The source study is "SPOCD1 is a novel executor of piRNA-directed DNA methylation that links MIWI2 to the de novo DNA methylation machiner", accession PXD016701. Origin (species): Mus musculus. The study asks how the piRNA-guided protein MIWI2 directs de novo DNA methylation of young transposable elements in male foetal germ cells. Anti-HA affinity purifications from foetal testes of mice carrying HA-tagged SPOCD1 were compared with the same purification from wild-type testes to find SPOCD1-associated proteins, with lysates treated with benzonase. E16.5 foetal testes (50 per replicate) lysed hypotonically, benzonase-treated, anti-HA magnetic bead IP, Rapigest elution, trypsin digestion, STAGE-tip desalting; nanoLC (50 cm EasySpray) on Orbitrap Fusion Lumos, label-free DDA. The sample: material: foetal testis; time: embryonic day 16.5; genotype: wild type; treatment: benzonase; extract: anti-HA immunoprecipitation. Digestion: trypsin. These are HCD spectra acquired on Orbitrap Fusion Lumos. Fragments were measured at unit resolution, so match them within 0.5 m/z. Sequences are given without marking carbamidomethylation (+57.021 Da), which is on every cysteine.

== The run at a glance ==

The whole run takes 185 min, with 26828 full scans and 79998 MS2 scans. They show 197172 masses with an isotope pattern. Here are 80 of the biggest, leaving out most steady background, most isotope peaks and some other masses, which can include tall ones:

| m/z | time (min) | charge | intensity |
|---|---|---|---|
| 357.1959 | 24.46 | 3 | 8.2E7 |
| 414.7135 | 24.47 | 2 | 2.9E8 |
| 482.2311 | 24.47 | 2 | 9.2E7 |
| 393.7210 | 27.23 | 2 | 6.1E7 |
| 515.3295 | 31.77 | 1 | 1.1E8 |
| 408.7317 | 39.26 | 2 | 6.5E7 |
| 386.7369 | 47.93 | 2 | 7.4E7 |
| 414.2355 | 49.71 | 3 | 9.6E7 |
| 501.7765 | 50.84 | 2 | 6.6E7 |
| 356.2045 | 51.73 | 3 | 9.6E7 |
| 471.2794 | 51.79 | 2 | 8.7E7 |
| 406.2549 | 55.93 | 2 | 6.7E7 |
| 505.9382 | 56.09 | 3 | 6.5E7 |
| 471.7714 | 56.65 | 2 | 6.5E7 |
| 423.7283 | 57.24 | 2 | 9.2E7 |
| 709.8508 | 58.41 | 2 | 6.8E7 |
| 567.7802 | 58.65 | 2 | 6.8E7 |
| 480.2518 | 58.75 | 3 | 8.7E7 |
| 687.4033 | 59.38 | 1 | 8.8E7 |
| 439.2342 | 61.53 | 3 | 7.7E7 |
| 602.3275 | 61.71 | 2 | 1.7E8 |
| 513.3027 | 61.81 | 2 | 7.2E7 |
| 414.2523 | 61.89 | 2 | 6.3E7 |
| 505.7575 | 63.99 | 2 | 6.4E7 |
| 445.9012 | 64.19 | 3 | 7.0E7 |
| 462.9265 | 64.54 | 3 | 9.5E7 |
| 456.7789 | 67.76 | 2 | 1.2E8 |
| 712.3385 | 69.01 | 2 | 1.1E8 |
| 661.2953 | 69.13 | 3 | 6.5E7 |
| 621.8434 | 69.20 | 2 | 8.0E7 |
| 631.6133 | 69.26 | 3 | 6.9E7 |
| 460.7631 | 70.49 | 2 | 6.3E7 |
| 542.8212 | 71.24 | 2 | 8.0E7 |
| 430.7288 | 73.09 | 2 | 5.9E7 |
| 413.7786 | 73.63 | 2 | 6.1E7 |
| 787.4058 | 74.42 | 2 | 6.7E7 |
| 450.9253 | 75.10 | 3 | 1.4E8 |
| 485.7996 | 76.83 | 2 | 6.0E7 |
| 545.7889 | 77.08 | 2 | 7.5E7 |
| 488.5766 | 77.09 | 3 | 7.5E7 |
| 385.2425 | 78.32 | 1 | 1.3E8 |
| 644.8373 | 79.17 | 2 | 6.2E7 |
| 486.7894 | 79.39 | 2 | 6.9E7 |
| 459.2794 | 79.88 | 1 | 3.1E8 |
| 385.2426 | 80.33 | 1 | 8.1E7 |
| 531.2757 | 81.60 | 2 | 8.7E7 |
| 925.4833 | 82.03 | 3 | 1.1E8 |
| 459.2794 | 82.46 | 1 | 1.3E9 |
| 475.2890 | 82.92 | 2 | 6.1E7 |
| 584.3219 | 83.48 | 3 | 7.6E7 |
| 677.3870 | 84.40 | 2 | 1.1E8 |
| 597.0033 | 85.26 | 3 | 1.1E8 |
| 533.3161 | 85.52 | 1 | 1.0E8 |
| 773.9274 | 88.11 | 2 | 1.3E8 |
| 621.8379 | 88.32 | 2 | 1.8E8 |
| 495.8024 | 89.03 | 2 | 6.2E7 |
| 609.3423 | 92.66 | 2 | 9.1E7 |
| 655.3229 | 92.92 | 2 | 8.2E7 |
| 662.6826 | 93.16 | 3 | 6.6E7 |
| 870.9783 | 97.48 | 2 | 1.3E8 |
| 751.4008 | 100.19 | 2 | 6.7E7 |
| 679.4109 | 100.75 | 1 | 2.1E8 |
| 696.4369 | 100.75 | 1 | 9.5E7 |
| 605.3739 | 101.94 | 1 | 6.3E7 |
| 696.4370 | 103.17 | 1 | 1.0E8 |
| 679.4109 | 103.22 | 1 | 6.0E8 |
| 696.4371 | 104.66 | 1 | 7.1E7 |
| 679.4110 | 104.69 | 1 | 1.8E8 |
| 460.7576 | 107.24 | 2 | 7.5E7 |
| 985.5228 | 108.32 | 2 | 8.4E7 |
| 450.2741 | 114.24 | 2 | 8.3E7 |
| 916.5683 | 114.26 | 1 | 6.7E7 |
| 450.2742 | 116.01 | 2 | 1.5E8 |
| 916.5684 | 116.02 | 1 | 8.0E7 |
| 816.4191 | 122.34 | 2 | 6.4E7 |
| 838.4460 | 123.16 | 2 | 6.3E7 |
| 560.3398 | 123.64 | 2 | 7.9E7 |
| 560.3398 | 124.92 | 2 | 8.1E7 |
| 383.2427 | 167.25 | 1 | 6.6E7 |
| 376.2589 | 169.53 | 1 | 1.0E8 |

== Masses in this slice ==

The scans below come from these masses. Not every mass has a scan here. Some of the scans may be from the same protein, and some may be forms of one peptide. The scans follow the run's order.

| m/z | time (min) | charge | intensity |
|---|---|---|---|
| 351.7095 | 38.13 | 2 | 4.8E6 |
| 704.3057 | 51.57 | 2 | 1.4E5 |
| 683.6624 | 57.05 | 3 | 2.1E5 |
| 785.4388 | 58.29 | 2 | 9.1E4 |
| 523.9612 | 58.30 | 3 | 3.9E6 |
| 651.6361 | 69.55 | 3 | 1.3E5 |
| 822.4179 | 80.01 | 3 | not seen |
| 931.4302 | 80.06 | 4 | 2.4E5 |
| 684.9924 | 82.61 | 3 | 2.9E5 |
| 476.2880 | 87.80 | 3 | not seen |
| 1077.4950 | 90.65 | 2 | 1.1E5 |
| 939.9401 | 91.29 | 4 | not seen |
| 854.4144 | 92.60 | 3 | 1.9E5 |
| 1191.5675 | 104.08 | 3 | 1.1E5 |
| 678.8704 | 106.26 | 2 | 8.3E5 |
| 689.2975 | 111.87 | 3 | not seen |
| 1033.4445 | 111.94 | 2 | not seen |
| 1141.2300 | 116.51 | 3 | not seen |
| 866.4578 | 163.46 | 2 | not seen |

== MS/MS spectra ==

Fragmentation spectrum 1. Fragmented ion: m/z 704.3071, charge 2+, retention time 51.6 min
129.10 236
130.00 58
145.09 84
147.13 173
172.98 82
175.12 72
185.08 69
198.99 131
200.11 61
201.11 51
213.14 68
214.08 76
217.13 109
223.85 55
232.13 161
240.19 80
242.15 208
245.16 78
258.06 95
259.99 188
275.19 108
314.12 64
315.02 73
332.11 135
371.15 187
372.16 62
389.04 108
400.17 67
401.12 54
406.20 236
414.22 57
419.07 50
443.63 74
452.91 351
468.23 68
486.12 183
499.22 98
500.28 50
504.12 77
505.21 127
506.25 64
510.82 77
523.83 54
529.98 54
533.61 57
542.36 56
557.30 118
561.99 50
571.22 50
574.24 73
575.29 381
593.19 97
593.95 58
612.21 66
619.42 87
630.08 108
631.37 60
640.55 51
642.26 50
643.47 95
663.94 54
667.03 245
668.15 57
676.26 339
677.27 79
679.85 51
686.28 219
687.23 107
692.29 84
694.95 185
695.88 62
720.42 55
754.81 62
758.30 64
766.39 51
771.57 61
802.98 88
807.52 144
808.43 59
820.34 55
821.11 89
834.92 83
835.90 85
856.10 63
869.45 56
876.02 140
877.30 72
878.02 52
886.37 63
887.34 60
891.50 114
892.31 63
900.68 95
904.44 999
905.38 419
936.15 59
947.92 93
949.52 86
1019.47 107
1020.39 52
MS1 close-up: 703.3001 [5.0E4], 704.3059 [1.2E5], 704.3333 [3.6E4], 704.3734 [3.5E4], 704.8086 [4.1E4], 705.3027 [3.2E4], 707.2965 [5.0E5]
Annotation: 129.10 y1-18, 145.09 a2, 147.13 y1, 172.98 b2, 232.13 a3, 242.15 b3-18, 259.99 b3, 275.19 y2, 371.15 b4-18, 372.16 b4-18 iso1, 389.04 b4, 406.20 y3, 452.91 y8^2, 486.12 b5-18, 504.12 b5, 505.21 y4, 619.42 y5, 720.42 y6, 807.52 y7, 808.43 y7 iso1, 904.44 y8, 905.38 y8 iso1, 1019.47 y9, 1020.39 y9 iso1
Ranked matches:
1. DGSEDPSTNVMQK, probability 0.99
From: Nonsense-mediated mRNA decay factor SMG9 (Smg9, Q9DB90)

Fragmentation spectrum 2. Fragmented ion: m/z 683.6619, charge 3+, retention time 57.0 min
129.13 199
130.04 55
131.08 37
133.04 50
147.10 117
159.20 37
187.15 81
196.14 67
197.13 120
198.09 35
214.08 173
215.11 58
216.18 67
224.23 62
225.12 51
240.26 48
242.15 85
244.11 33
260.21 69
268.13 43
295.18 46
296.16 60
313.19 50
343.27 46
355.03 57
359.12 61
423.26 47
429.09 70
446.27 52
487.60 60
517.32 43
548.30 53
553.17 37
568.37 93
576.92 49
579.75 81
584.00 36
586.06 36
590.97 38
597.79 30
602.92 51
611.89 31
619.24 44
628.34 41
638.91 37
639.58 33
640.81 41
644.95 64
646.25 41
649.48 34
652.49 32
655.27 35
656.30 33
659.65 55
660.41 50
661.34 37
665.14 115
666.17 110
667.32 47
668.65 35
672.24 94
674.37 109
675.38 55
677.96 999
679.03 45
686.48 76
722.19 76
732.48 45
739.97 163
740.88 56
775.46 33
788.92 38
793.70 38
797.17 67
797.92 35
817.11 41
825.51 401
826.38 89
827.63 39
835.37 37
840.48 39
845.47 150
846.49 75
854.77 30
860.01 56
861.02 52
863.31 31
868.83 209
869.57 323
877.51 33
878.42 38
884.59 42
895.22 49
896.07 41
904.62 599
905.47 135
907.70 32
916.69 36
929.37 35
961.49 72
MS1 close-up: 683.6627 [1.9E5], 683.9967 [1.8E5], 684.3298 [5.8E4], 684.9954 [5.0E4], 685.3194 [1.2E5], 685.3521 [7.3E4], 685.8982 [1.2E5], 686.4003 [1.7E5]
Annotation: 129.13 y1-18, 147.10 y1, 214.08 a2, 242.15 b2, 260.21 y2, 313.19 b3, 446.27 y4, 517.32 y5, 579.75 y16^3, 677.96 prec-18^3, 739.97 y13^2, 825.51 y15^2, 845.47 y8, 846.49 y8 iso1, 868.83 y16^2, 904.62 y17^2
Ranked matches:
1. QLASGNCSEEKCPAASVLK, probability 0.99
From: RING finger protein 214 (Rnf214, Q8BFU3)

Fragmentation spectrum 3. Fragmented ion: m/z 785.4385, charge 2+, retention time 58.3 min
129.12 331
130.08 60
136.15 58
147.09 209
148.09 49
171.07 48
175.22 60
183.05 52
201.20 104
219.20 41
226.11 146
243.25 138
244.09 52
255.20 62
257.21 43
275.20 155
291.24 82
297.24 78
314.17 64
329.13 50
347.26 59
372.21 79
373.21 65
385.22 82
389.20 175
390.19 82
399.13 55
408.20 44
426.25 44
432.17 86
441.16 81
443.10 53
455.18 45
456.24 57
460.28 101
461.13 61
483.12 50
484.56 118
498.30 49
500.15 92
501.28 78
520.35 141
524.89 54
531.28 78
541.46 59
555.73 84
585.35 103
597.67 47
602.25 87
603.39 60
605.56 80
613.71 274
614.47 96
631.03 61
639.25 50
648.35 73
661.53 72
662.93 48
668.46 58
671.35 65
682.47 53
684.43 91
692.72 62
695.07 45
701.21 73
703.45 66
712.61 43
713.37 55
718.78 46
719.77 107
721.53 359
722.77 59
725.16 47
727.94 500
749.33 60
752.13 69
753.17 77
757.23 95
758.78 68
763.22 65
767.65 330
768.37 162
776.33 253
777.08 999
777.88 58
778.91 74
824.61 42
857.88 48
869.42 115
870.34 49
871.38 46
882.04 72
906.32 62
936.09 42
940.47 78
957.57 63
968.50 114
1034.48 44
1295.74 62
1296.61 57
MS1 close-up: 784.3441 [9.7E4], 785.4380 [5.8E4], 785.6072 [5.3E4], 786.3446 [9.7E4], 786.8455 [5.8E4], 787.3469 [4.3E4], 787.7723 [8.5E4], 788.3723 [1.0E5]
Annotation: 129.12 y1-18, 147.09 y1, 201.20 a2, 257.21 y2-18, 275.20 y2, 372.21 y3-17, 389.20 y3, 460.28 y4, 483.12 b4-17, 500.15 b4, 520.35 b10^2, 531.28 y5, 585.35 a5 or y6-17, 602.25 y6, 613.71 y12^2, 671.35 y13^2, 684.43 b6 or y7-17, 713.37 a7, 727.94 y14^2, 776.33 prec-18^2, 869.42 b8, 870.34 b8 iso1, 957.57 y10, 968.50 b9, 1295.74 b13, 1296.61 b13 iso1
Ranked matches:
1. DLDRIAGQVAAANKK, probability 0.99
From: Small ribosomal subunit protein eS19 (Rps19, Q9CZX8)

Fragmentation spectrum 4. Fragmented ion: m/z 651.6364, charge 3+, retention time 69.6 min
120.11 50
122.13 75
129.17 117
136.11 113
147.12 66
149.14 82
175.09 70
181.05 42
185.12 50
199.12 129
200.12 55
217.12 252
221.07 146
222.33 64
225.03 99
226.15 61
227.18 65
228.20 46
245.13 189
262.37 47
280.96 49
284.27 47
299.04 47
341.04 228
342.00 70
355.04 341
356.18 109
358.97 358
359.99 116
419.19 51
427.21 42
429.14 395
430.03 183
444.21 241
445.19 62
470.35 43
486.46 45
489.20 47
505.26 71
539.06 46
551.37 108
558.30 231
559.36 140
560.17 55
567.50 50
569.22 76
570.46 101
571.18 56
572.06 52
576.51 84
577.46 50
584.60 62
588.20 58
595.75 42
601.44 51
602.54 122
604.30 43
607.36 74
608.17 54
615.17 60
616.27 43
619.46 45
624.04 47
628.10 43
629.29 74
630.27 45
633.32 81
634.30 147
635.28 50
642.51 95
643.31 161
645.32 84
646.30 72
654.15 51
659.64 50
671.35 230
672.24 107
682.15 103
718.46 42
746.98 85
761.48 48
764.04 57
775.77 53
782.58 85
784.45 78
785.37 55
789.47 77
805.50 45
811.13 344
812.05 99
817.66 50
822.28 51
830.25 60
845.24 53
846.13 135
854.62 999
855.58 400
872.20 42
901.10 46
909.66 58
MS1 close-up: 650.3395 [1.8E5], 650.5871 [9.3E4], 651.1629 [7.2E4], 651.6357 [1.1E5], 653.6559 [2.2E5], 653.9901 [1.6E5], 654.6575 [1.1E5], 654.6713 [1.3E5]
Annotation: 136.11 imm Y, 175.09 y1, 217.12 a2, 245.13 b2, 444.21 y4, 445.19 y4 iso1, 558.30 y5, 645.32 prec-18^3, 671.35 y6, 672.24 y6 iso1, 746.98 y12^2, 782.58 y13^2, 784.45 y7, 811.13 y14^2, 845.24 b8, 854.62 y15^2
Ranked matches:
1. DESGANRDCYLLNPATR as its M+1 isotope, probability 0.99
From: E3 ubiquitin-protein ligase HERC2 (Herc2, Q4U2R1)

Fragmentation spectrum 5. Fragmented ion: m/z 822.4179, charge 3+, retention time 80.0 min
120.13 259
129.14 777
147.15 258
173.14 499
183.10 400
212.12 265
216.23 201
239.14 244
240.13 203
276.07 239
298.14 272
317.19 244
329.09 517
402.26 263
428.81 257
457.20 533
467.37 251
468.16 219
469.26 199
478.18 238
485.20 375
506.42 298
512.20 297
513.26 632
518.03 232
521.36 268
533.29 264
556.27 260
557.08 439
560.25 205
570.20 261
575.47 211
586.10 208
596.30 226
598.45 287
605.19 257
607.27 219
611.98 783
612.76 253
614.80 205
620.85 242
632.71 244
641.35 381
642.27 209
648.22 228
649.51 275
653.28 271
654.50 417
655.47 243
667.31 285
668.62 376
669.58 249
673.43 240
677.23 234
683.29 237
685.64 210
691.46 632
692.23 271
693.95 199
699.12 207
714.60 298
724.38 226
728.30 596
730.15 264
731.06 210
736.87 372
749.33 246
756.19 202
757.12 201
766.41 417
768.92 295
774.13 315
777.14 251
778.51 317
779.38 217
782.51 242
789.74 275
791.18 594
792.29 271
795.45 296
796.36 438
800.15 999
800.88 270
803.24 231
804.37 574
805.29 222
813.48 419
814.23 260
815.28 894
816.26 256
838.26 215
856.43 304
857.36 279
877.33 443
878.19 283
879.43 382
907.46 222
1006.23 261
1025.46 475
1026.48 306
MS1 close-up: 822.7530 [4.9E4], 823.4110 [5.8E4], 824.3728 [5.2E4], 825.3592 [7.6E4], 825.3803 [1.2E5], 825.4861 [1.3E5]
Annotation: 129.14 y1-18, 147.15 y1, 173.14 a2, 183.10 b2-18, 329.09 b3, 457.20 b4, 478.18 y4, 506.42 b9^2, 620.85 b11^2, 641.35 y5, 642.27 y5 iso1, 667.31 b6, 677.23 b12^2, 728.30 y6, 796.36 b7, 815.28 y7, 816.26 y7 iso1, 907.46 b8-17, 1025.46 y9, 1026.48 y9 iso1
Ranked matches:
1. SLKQPLEQSQTISPLSSYEDSK, probability 0.99
From: Zinc finger protein 148 (Znf148, Q61624)

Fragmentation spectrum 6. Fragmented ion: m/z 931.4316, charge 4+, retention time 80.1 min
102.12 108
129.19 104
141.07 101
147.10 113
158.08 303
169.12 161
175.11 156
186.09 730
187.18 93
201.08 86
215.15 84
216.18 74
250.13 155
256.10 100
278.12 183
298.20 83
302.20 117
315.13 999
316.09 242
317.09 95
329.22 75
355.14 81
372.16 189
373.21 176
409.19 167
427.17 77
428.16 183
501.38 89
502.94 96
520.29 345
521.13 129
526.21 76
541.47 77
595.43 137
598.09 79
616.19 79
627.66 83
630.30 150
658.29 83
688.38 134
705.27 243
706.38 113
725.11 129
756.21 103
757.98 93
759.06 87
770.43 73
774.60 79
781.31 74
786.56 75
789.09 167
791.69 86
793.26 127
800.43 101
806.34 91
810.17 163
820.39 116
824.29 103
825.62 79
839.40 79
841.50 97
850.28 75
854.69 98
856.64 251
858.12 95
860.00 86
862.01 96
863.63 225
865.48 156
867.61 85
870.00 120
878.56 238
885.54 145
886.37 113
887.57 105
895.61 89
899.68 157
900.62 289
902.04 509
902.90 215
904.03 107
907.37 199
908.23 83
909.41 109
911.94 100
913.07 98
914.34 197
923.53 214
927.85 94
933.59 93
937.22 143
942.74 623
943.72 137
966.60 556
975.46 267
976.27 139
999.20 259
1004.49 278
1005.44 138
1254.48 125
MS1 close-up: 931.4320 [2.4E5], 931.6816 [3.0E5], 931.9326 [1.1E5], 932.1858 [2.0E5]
Annotation: 158.08 a2, 175.11 y1, 186.09 b2, 315.13 b3, 428.16 b4, 595.43 y12^2, 630.30 b6, 705.27 y7, 706.38 y7 iso1, 800.43 b8, 820.39 y8, 902.04 y18^2, 907.37 y9, 908.23 y9 iso1, 911.94 b17-98^2, 942.74 y26^3 or y27-98^3, 1004.49 y10, 1005.44 y10 iso1, 1254.48 b12
Ranked matches:
1. NAEISDVAPVEETRELS(+79.97)PEQSTAGKPSDGSSALDR, probability 0.80
From: Guanine nucleotide-binding protein-like 3 (Gnl3, Q8CI11), if the peptide is right

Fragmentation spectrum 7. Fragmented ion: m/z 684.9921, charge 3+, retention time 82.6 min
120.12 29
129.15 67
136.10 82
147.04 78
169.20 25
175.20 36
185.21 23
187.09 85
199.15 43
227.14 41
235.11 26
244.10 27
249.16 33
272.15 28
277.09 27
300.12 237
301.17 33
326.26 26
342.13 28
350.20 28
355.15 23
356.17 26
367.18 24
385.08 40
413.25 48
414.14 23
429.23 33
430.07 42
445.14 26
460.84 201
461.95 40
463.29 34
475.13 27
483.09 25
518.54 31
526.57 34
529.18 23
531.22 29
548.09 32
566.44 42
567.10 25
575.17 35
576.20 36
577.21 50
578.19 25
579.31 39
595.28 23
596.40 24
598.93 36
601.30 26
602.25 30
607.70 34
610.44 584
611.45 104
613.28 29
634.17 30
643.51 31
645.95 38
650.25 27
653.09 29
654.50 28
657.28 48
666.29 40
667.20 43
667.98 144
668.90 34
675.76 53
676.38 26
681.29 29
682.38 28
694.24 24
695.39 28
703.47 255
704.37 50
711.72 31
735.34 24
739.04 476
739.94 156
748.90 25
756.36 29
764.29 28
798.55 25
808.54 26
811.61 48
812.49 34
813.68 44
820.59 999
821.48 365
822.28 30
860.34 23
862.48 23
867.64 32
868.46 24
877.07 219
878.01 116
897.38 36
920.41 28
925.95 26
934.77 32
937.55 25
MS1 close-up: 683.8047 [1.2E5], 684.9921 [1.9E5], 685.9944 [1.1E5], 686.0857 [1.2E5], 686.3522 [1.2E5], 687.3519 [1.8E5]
Annotation: 120.12 imm F, 136.10 imm Y, 175.20 y1, 187.09 b2, 300.12 b3, 413.25 b4, 460.84 b9^2 or y7^2, 610.44 y10^2, 613.28 y5, 667.98 y11^2, 703.47 y12^2, 739.04 y13^2, 820.59 y14^2, 877.07 y15^2
Ranked matches:
1. ADLLYAADSPDFCAPNRR as its M+1 isotope, probability 0.99
From: Protein Wnt-6 (Wnt6, P22727)

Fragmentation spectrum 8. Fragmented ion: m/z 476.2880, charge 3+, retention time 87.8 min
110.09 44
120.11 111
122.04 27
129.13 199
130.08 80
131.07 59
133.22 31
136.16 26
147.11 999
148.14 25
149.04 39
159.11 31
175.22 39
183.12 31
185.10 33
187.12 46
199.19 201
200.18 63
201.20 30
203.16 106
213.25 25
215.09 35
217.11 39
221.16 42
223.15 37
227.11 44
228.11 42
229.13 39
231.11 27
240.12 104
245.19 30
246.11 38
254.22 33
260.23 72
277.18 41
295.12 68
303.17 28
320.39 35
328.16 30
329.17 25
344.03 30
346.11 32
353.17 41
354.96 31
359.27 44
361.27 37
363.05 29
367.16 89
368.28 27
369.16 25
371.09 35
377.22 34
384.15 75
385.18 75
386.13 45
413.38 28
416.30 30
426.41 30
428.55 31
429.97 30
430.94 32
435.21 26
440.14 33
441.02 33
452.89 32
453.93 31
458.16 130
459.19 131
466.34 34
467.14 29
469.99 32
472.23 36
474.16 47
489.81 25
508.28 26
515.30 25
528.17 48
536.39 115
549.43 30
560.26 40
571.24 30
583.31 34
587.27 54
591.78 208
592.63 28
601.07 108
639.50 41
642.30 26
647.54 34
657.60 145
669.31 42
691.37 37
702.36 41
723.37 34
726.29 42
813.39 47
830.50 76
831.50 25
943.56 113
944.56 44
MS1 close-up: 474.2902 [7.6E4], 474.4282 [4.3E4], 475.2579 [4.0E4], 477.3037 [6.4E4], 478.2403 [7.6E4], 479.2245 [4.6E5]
Annotation: 129.13 y1-18, 147.11 y1, 199.19 a2, 227.11 b2, 260.23 y2, 359.27 y3, 466.34 b4-18, 536.39 y9^2, 591.78 y10-18^2, 601.07 y10^2, 657.60 y11^2, 702.36 y6, 830.50 y7, 831.50 y7 iso1, 943.56 y8, 944.56 y8 iso1
Ranked matches:
1. LIEKLQDLDVIK, probability 0.99
From: E3 ubiquitin-protein ligase HERC2 (Herc2, Q4U2R1)

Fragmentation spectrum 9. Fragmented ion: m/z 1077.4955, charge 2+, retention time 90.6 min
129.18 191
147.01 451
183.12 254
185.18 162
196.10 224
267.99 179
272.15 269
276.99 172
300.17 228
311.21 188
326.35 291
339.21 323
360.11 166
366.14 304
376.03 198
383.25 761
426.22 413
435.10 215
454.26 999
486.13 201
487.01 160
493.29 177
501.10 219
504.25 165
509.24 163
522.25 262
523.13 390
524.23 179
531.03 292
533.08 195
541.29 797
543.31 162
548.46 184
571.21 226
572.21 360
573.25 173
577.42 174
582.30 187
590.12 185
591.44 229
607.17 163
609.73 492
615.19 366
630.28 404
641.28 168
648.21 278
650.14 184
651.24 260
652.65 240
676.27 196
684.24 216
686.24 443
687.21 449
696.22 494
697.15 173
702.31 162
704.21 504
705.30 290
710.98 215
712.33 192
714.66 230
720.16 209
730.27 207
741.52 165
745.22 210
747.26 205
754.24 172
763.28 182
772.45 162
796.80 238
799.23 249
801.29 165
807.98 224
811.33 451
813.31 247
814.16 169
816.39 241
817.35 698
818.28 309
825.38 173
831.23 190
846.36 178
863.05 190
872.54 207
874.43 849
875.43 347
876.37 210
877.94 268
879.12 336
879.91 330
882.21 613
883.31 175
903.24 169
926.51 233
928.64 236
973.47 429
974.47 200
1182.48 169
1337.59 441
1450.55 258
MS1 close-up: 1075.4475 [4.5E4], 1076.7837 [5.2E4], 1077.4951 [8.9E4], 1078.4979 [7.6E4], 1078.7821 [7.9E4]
Annotation: 129.18 y1-18, 147.01 y1, 185.18 a2, 326.35 b3, 383.25 b4, 426.22 a5, 435.10 y4, 454.26 b5, 504.25 y5-18, 522.25 y5, 523.13 b6-18, 524.23 b6-18 iso1, 541.29 b6, 676.27 a7, 686.24 b7-18, 696.22 y7, 697.15 y7 iso1, 704.21 b7, 705.30 b7 iso1, 811.33 y8, 817.35 b8, 818.28 b8 iso1, 846.36 a9, 874.43 b9, 875.43 b9 iso1, 882.21 y9, 883.31 y9 iso1, 973.47 b10, 974.47 b10 iso1, 1337.59 y14, 1450.55 y15
Ranked matches:
1. DPLGASYLGVPSDADSSSSSNK, probability 0.99
From: E3 ubiquitin-protein ligase HERC2 (Herc2, Q4U2R1)

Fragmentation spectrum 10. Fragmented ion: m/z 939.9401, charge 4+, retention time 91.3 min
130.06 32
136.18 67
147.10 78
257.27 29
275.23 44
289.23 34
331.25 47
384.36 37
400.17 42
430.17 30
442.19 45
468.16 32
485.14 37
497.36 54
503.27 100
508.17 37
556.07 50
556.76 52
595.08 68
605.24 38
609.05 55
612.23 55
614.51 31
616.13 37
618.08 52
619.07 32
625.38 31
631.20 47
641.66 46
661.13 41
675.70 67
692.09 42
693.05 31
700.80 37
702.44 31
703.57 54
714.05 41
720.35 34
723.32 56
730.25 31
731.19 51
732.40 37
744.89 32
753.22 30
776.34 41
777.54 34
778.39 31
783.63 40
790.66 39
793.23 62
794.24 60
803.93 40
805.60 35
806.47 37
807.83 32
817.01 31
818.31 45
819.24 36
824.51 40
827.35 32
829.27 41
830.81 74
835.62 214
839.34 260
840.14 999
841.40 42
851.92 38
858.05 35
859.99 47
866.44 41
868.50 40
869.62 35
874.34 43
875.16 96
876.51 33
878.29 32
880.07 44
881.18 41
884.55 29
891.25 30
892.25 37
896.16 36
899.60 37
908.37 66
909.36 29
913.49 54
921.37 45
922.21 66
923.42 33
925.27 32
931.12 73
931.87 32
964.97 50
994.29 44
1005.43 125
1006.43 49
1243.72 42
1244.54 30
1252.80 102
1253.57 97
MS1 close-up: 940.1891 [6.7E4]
Annotation: 147.10 y1, 275.23 y2, 503.27 y8^2, 829.27 b8, 835.62 y23^3, 839.34 b15^2, 908.37 y7, 909.36 y7 iso1, 1005.43 y8, 1006.43 y8 iso1, 1252.80 y23^2
Ranked matches:
1. GTSVM(+15.99)VTHYFLPPDDAVQSDDDSGTVPDYNQLKK as its M+1 isotope, probability 0.90
From: Host cell factor 1 (Hcfc1, Q61191)

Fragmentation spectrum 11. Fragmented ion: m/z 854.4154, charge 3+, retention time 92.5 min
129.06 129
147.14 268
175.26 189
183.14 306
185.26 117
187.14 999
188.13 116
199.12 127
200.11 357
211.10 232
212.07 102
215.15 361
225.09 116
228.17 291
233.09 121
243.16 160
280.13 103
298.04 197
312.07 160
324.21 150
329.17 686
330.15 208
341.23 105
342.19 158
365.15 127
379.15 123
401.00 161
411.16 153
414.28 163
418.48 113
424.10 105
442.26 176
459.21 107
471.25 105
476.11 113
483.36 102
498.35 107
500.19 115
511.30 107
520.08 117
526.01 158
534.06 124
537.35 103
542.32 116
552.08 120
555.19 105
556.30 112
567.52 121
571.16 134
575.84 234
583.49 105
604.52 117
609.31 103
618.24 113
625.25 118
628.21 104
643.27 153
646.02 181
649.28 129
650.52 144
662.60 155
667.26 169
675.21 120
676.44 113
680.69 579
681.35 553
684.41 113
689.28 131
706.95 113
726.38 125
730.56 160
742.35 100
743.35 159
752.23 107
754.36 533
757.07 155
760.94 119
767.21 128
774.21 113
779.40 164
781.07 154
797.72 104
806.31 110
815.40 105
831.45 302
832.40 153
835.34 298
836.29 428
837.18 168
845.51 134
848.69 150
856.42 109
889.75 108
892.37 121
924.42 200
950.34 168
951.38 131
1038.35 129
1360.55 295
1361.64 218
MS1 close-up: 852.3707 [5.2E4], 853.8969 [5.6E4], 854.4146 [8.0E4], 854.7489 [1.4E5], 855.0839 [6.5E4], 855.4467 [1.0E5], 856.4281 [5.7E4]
Annotation: 175.26 y1, 187.14 a2, 215.15 b2, 312.07 y2 or b3-17, 329.17 b3, 414.28 a4, 442.26 b4, 556.30 b5, 675.21 y5, 680.69 y11^2, 684.41 b6, 730.56 y12^2, 754.36 b14-18^2, 781.07 y13^2, 831.45 y14^2, 835.34 y6, 848.69 prec-18^3, 950.34 y7, 1360.55 y11, 1361.64 y11 iso1
Ranked matches:
1. TININQTDTTVPLLSDCAEYHR, probability 0.99
From: E3 ubiquitin-protein ligase HERC2 (Herc2, Q4U2R1)

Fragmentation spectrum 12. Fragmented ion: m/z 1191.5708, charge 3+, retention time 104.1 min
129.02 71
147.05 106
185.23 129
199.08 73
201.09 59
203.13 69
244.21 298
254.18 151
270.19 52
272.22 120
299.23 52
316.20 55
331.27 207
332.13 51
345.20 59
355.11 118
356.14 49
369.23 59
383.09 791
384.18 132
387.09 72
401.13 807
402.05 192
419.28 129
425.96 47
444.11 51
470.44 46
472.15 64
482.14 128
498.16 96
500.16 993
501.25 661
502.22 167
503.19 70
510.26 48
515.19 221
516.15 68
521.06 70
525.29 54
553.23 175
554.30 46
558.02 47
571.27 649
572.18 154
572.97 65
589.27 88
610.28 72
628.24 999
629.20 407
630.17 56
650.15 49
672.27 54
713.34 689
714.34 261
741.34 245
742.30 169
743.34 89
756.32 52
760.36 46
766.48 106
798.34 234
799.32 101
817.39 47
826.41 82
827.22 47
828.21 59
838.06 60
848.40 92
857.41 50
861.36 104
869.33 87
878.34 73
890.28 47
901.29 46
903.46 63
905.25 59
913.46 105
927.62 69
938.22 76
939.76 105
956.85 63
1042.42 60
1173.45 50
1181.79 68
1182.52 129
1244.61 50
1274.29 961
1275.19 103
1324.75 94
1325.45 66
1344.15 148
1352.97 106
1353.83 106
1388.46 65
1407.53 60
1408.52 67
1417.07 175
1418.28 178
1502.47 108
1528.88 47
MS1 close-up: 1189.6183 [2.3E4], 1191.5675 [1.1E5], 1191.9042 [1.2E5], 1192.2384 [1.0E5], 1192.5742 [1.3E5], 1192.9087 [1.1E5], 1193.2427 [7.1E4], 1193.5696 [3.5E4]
Annotation: 129.02 y1-18, 147.05 y1, 244.21 y2, 272.22 b3, 331.27 y3, 383.09 b4-18, 384.18 b4-18 iso1, 401.13 b4, 402.05 b4 iso1, 444.11 y4, 482.14 b5-18, 500.16 b5, 501.25 y5, 502.22 y5 iso1, 553.23 b6-18, 554.30 b6-18 iso1, 571.27 b6, 572.18 b6 iso1, 610.28 b7-18, 628.24 b7, 629.20 b7 iso1, 713.34 y7, 714.34 y7 iso1, 741.34 b8, 798.34 b9, 799.32 b9 iso1, 826.41 y8, 827.22 y8 iso1, 869.33 b10, 913.46 y9, 1042.42 y10, 1244.61 y12, 1352.97 y27^2, 1417.07 y29^2
Ranked matches:
1. (+42.01)-AASEVAGLGAGTPSPSESSALCASKSDESLPDGLSPK, probability 0.99
From: RING finger protein 214 (Rnf214, Q8BFU3)

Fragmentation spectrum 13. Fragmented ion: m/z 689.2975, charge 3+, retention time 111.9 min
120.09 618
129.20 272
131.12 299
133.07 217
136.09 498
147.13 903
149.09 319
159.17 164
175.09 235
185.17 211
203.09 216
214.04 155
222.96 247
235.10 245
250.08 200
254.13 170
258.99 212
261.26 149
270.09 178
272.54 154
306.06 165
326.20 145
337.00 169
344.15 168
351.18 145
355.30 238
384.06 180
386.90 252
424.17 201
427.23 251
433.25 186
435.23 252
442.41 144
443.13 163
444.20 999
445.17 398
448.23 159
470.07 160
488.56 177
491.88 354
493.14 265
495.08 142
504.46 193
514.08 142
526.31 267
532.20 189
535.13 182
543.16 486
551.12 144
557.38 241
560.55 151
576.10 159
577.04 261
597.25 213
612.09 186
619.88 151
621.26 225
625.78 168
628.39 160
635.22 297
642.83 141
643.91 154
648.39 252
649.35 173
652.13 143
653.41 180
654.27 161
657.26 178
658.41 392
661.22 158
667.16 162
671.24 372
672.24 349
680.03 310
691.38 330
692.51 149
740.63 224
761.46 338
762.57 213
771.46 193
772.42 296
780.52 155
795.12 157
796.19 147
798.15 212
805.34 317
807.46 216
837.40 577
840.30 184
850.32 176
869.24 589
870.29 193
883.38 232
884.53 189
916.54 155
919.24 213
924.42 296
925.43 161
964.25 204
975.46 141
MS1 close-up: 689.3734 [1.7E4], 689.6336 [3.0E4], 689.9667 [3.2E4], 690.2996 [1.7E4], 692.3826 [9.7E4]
Annotation: 120.09 imm F, 136.09 imm Y, 175.09 y1, 444.20 y4, 445.17 y4 iso1, 491.88 b8^2, 543.16 y5 or y9^2, 635.22 b5, 680.03 b11-18^2, 837.40 y7, 869.24 b7, 870.29 b7 iso1, 924.42 y8, 925.43 y8 iso1
Ranked matches:
1. TM(+15.99)PCEYALCSFFVPGDR, probability 0.98
From: WD repeat-containing protein 3 (Wdr3, Q8BHB4)

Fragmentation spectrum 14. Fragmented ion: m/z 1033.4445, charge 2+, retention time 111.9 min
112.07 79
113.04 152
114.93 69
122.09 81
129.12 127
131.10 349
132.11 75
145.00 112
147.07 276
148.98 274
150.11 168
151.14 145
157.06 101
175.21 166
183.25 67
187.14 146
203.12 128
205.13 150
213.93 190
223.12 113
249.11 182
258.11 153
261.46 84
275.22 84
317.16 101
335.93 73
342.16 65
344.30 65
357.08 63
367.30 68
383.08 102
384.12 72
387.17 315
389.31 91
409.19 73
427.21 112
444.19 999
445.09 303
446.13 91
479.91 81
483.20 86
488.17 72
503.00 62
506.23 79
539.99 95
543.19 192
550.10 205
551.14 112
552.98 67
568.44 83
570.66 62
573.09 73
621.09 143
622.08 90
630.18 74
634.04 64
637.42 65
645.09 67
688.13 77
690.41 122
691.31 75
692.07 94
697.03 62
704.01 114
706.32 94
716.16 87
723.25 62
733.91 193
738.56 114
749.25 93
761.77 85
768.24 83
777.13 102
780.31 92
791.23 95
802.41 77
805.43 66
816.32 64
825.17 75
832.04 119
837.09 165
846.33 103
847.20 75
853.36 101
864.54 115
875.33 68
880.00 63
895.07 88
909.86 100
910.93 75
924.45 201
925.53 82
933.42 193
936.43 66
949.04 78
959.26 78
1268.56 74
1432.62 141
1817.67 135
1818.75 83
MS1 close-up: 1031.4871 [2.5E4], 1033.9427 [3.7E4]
Same neutral mass as scan 13, at another charge and at about the same time. The peaks in common include scan 13's y1, y4 and y8.
Annotation: 157.06 y1-18, 175.21 y1, 249.11 b2, 427.21 y4-17, 444.19 y4, 445.09 y4 iso1, 488.17 b4-18, 506.23 b4, 543.19 y5, 690.41 y6, 780.31 b6-18, 924.45 y8, 925.53 y8 iso1, 1268.56 y11, 1817.67 y15, 1818.75 y15 iso1
Ranked matches:
1. TM(+15.99)PCEYALCSFFVPGDR, probability 0.99
From: WD repeat-containing protein 3 (Wdr3, Q8BHB4)

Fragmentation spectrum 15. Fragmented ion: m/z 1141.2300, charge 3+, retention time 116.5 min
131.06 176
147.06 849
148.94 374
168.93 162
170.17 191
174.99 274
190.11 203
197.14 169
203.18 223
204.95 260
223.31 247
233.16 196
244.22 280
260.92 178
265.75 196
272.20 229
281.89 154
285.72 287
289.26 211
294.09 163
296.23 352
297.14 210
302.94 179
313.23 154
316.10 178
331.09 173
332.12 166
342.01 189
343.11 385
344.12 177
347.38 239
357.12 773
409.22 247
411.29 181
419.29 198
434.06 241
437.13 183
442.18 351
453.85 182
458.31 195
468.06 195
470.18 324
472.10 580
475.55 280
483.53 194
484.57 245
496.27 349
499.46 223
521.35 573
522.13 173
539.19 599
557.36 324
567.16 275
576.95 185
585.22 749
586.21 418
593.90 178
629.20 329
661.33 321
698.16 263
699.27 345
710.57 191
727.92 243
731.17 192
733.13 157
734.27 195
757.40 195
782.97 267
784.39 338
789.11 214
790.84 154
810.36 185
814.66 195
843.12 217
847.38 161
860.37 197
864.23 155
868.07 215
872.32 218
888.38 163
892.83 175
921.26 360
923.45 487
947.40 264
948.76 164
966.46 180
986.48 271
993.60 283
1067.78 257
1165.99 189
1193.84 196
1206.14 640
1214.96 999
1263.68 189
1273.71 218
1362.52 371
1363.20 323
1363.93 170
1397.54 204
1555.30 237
Annotation: 147.06 y1, 357.12 b4, 434.06 y4, 472.10 b5, 521.35 y5, 585.22 b6, 947.40 y17^2, 993.60 b10, 1165.99 y22^2, 1214.96 y23^2, 1362.52 y26^2
Ranked matches:
1. DAGLDLLPVVPPANGVEGVRVDQDDDQDSSSLK as its M+1 isotope, probability 0.90
From: RING finger protein 214 (Rnf214, Q8BFU3)

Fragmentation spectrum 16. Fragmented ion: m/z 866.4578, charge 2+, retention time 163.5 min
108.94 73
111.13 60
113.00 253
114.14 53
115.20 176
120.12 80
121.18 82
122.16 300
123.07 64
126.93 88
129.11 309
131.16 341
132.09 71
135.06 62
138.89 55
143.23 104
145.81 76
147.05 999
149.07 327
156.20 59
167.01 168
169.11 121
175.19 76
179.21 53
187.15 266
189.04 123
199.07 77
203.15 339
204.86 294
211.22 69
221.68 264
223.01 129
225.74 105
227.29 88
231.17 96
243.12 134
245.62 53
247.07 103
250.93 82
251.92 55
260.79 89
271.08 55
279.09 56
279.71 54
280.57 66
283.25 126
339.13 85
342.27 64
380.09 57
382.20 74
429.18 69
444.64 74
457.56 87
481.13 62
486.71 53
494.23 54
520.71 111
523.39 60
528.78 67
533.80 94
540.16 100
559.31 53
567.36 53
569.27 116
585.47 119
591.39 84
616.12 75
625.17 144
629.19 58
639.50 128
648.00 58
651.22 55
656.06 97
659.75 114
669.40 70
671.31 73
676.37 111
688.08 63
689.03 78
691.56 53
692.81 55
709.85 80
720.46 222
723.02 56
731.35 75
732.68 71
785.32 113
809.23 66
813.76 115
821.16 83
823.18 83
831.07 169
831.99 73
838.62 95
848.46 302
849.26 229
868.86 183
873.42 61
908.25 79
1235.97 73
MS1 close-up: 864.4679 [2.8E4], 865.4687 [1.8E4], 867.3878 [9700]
Annotation: -
Ranked matches: unassigned

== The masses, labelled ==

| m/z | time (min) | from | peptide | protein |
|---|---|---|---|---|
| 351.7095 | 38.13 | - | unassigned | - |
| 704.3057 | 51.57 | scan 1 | DGSEDPSTNVMQK | Smg9 |
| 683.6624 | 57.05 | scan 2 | QLASGNCSEEKCPAASVLK | Rnf214 |
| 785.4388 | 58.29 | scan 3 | DLDRIAGQVAAANKK | Rps19 |
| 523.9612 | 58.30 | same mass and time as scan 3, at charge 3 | DLDRIAGQVAAANKK | Rps19 |
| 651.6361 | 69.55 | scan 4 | DESGANRDCYLLNPATR as its M+1 isotope | Herc2 |
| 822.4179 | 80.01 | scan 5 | SLKQPLEQSQTISPLSSYEDSK | Znf148 |
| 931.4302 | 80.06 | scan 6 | NAEISDVAPVEETRELS(+79.97)PEQSTAGKPSDGSSALDR (uncertain) | Gnl3, if the peptide is right |
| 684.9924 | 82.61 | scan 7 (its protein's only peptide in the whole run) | ADLLYAADSPDFCAPNRR as its M+1 isotope | Wnt6 (rests on one peptide) |
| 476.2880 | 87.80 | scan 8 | LIEKLQDLDVIK | Herc2 |
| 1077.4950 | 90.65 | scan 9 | DPLGASYLGVPSDADSSSSSNK | Herc2 |
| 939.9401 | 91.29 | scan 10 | GTSVM(+15.99)VTHYFLPPDDAVQSDDDSGTVPDYNQLKK as its M+1 isotope | Hcfc1 |
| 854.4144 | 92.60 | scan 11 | TININQTDTTVPLLSDCAEYHR | Herc2 |
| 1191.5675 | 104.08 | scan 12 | (+42.01)-AASEVAGLGAGTPSPSESSALCASKSDESLPDGLSPK | Rnf214 |
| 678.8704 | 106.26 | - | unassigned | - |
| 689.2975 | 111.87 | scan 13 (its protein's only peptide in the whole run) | TM(+15.99)PCEYALCSFFVPGDR | Wdr3 (rests on one peptide) |
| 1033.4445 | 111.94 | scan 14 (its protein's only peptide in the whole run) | TM(+15.99)PCEYALCSFFVPGDR | Wdr3 (rests on one peptide) |
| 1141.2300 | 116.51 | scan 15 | DAGLDLLPVVPPANGVEGVRVDQDDDQDSSSLK as its M+1 isotope | Rnf214 |
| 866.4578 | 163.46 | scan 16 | unassigned | - |

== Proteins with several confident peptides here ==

- Scans 2, 12 and 15: 3 peptides of RING finger protein 214 (Rnf214, Q8BFU3). These scans cover residues 2-38, 143-161 and 166-198 of its 668 residues.
- Scans 4, 8, 9 and 11: 4 peptides of E3 ubiquitin-protein ligase HERC2 (Herc2, Q4U2R1). These scans cover residues 651-662, 2866-2887, 3346-3367 and 4511-4527 of its 4836 residues.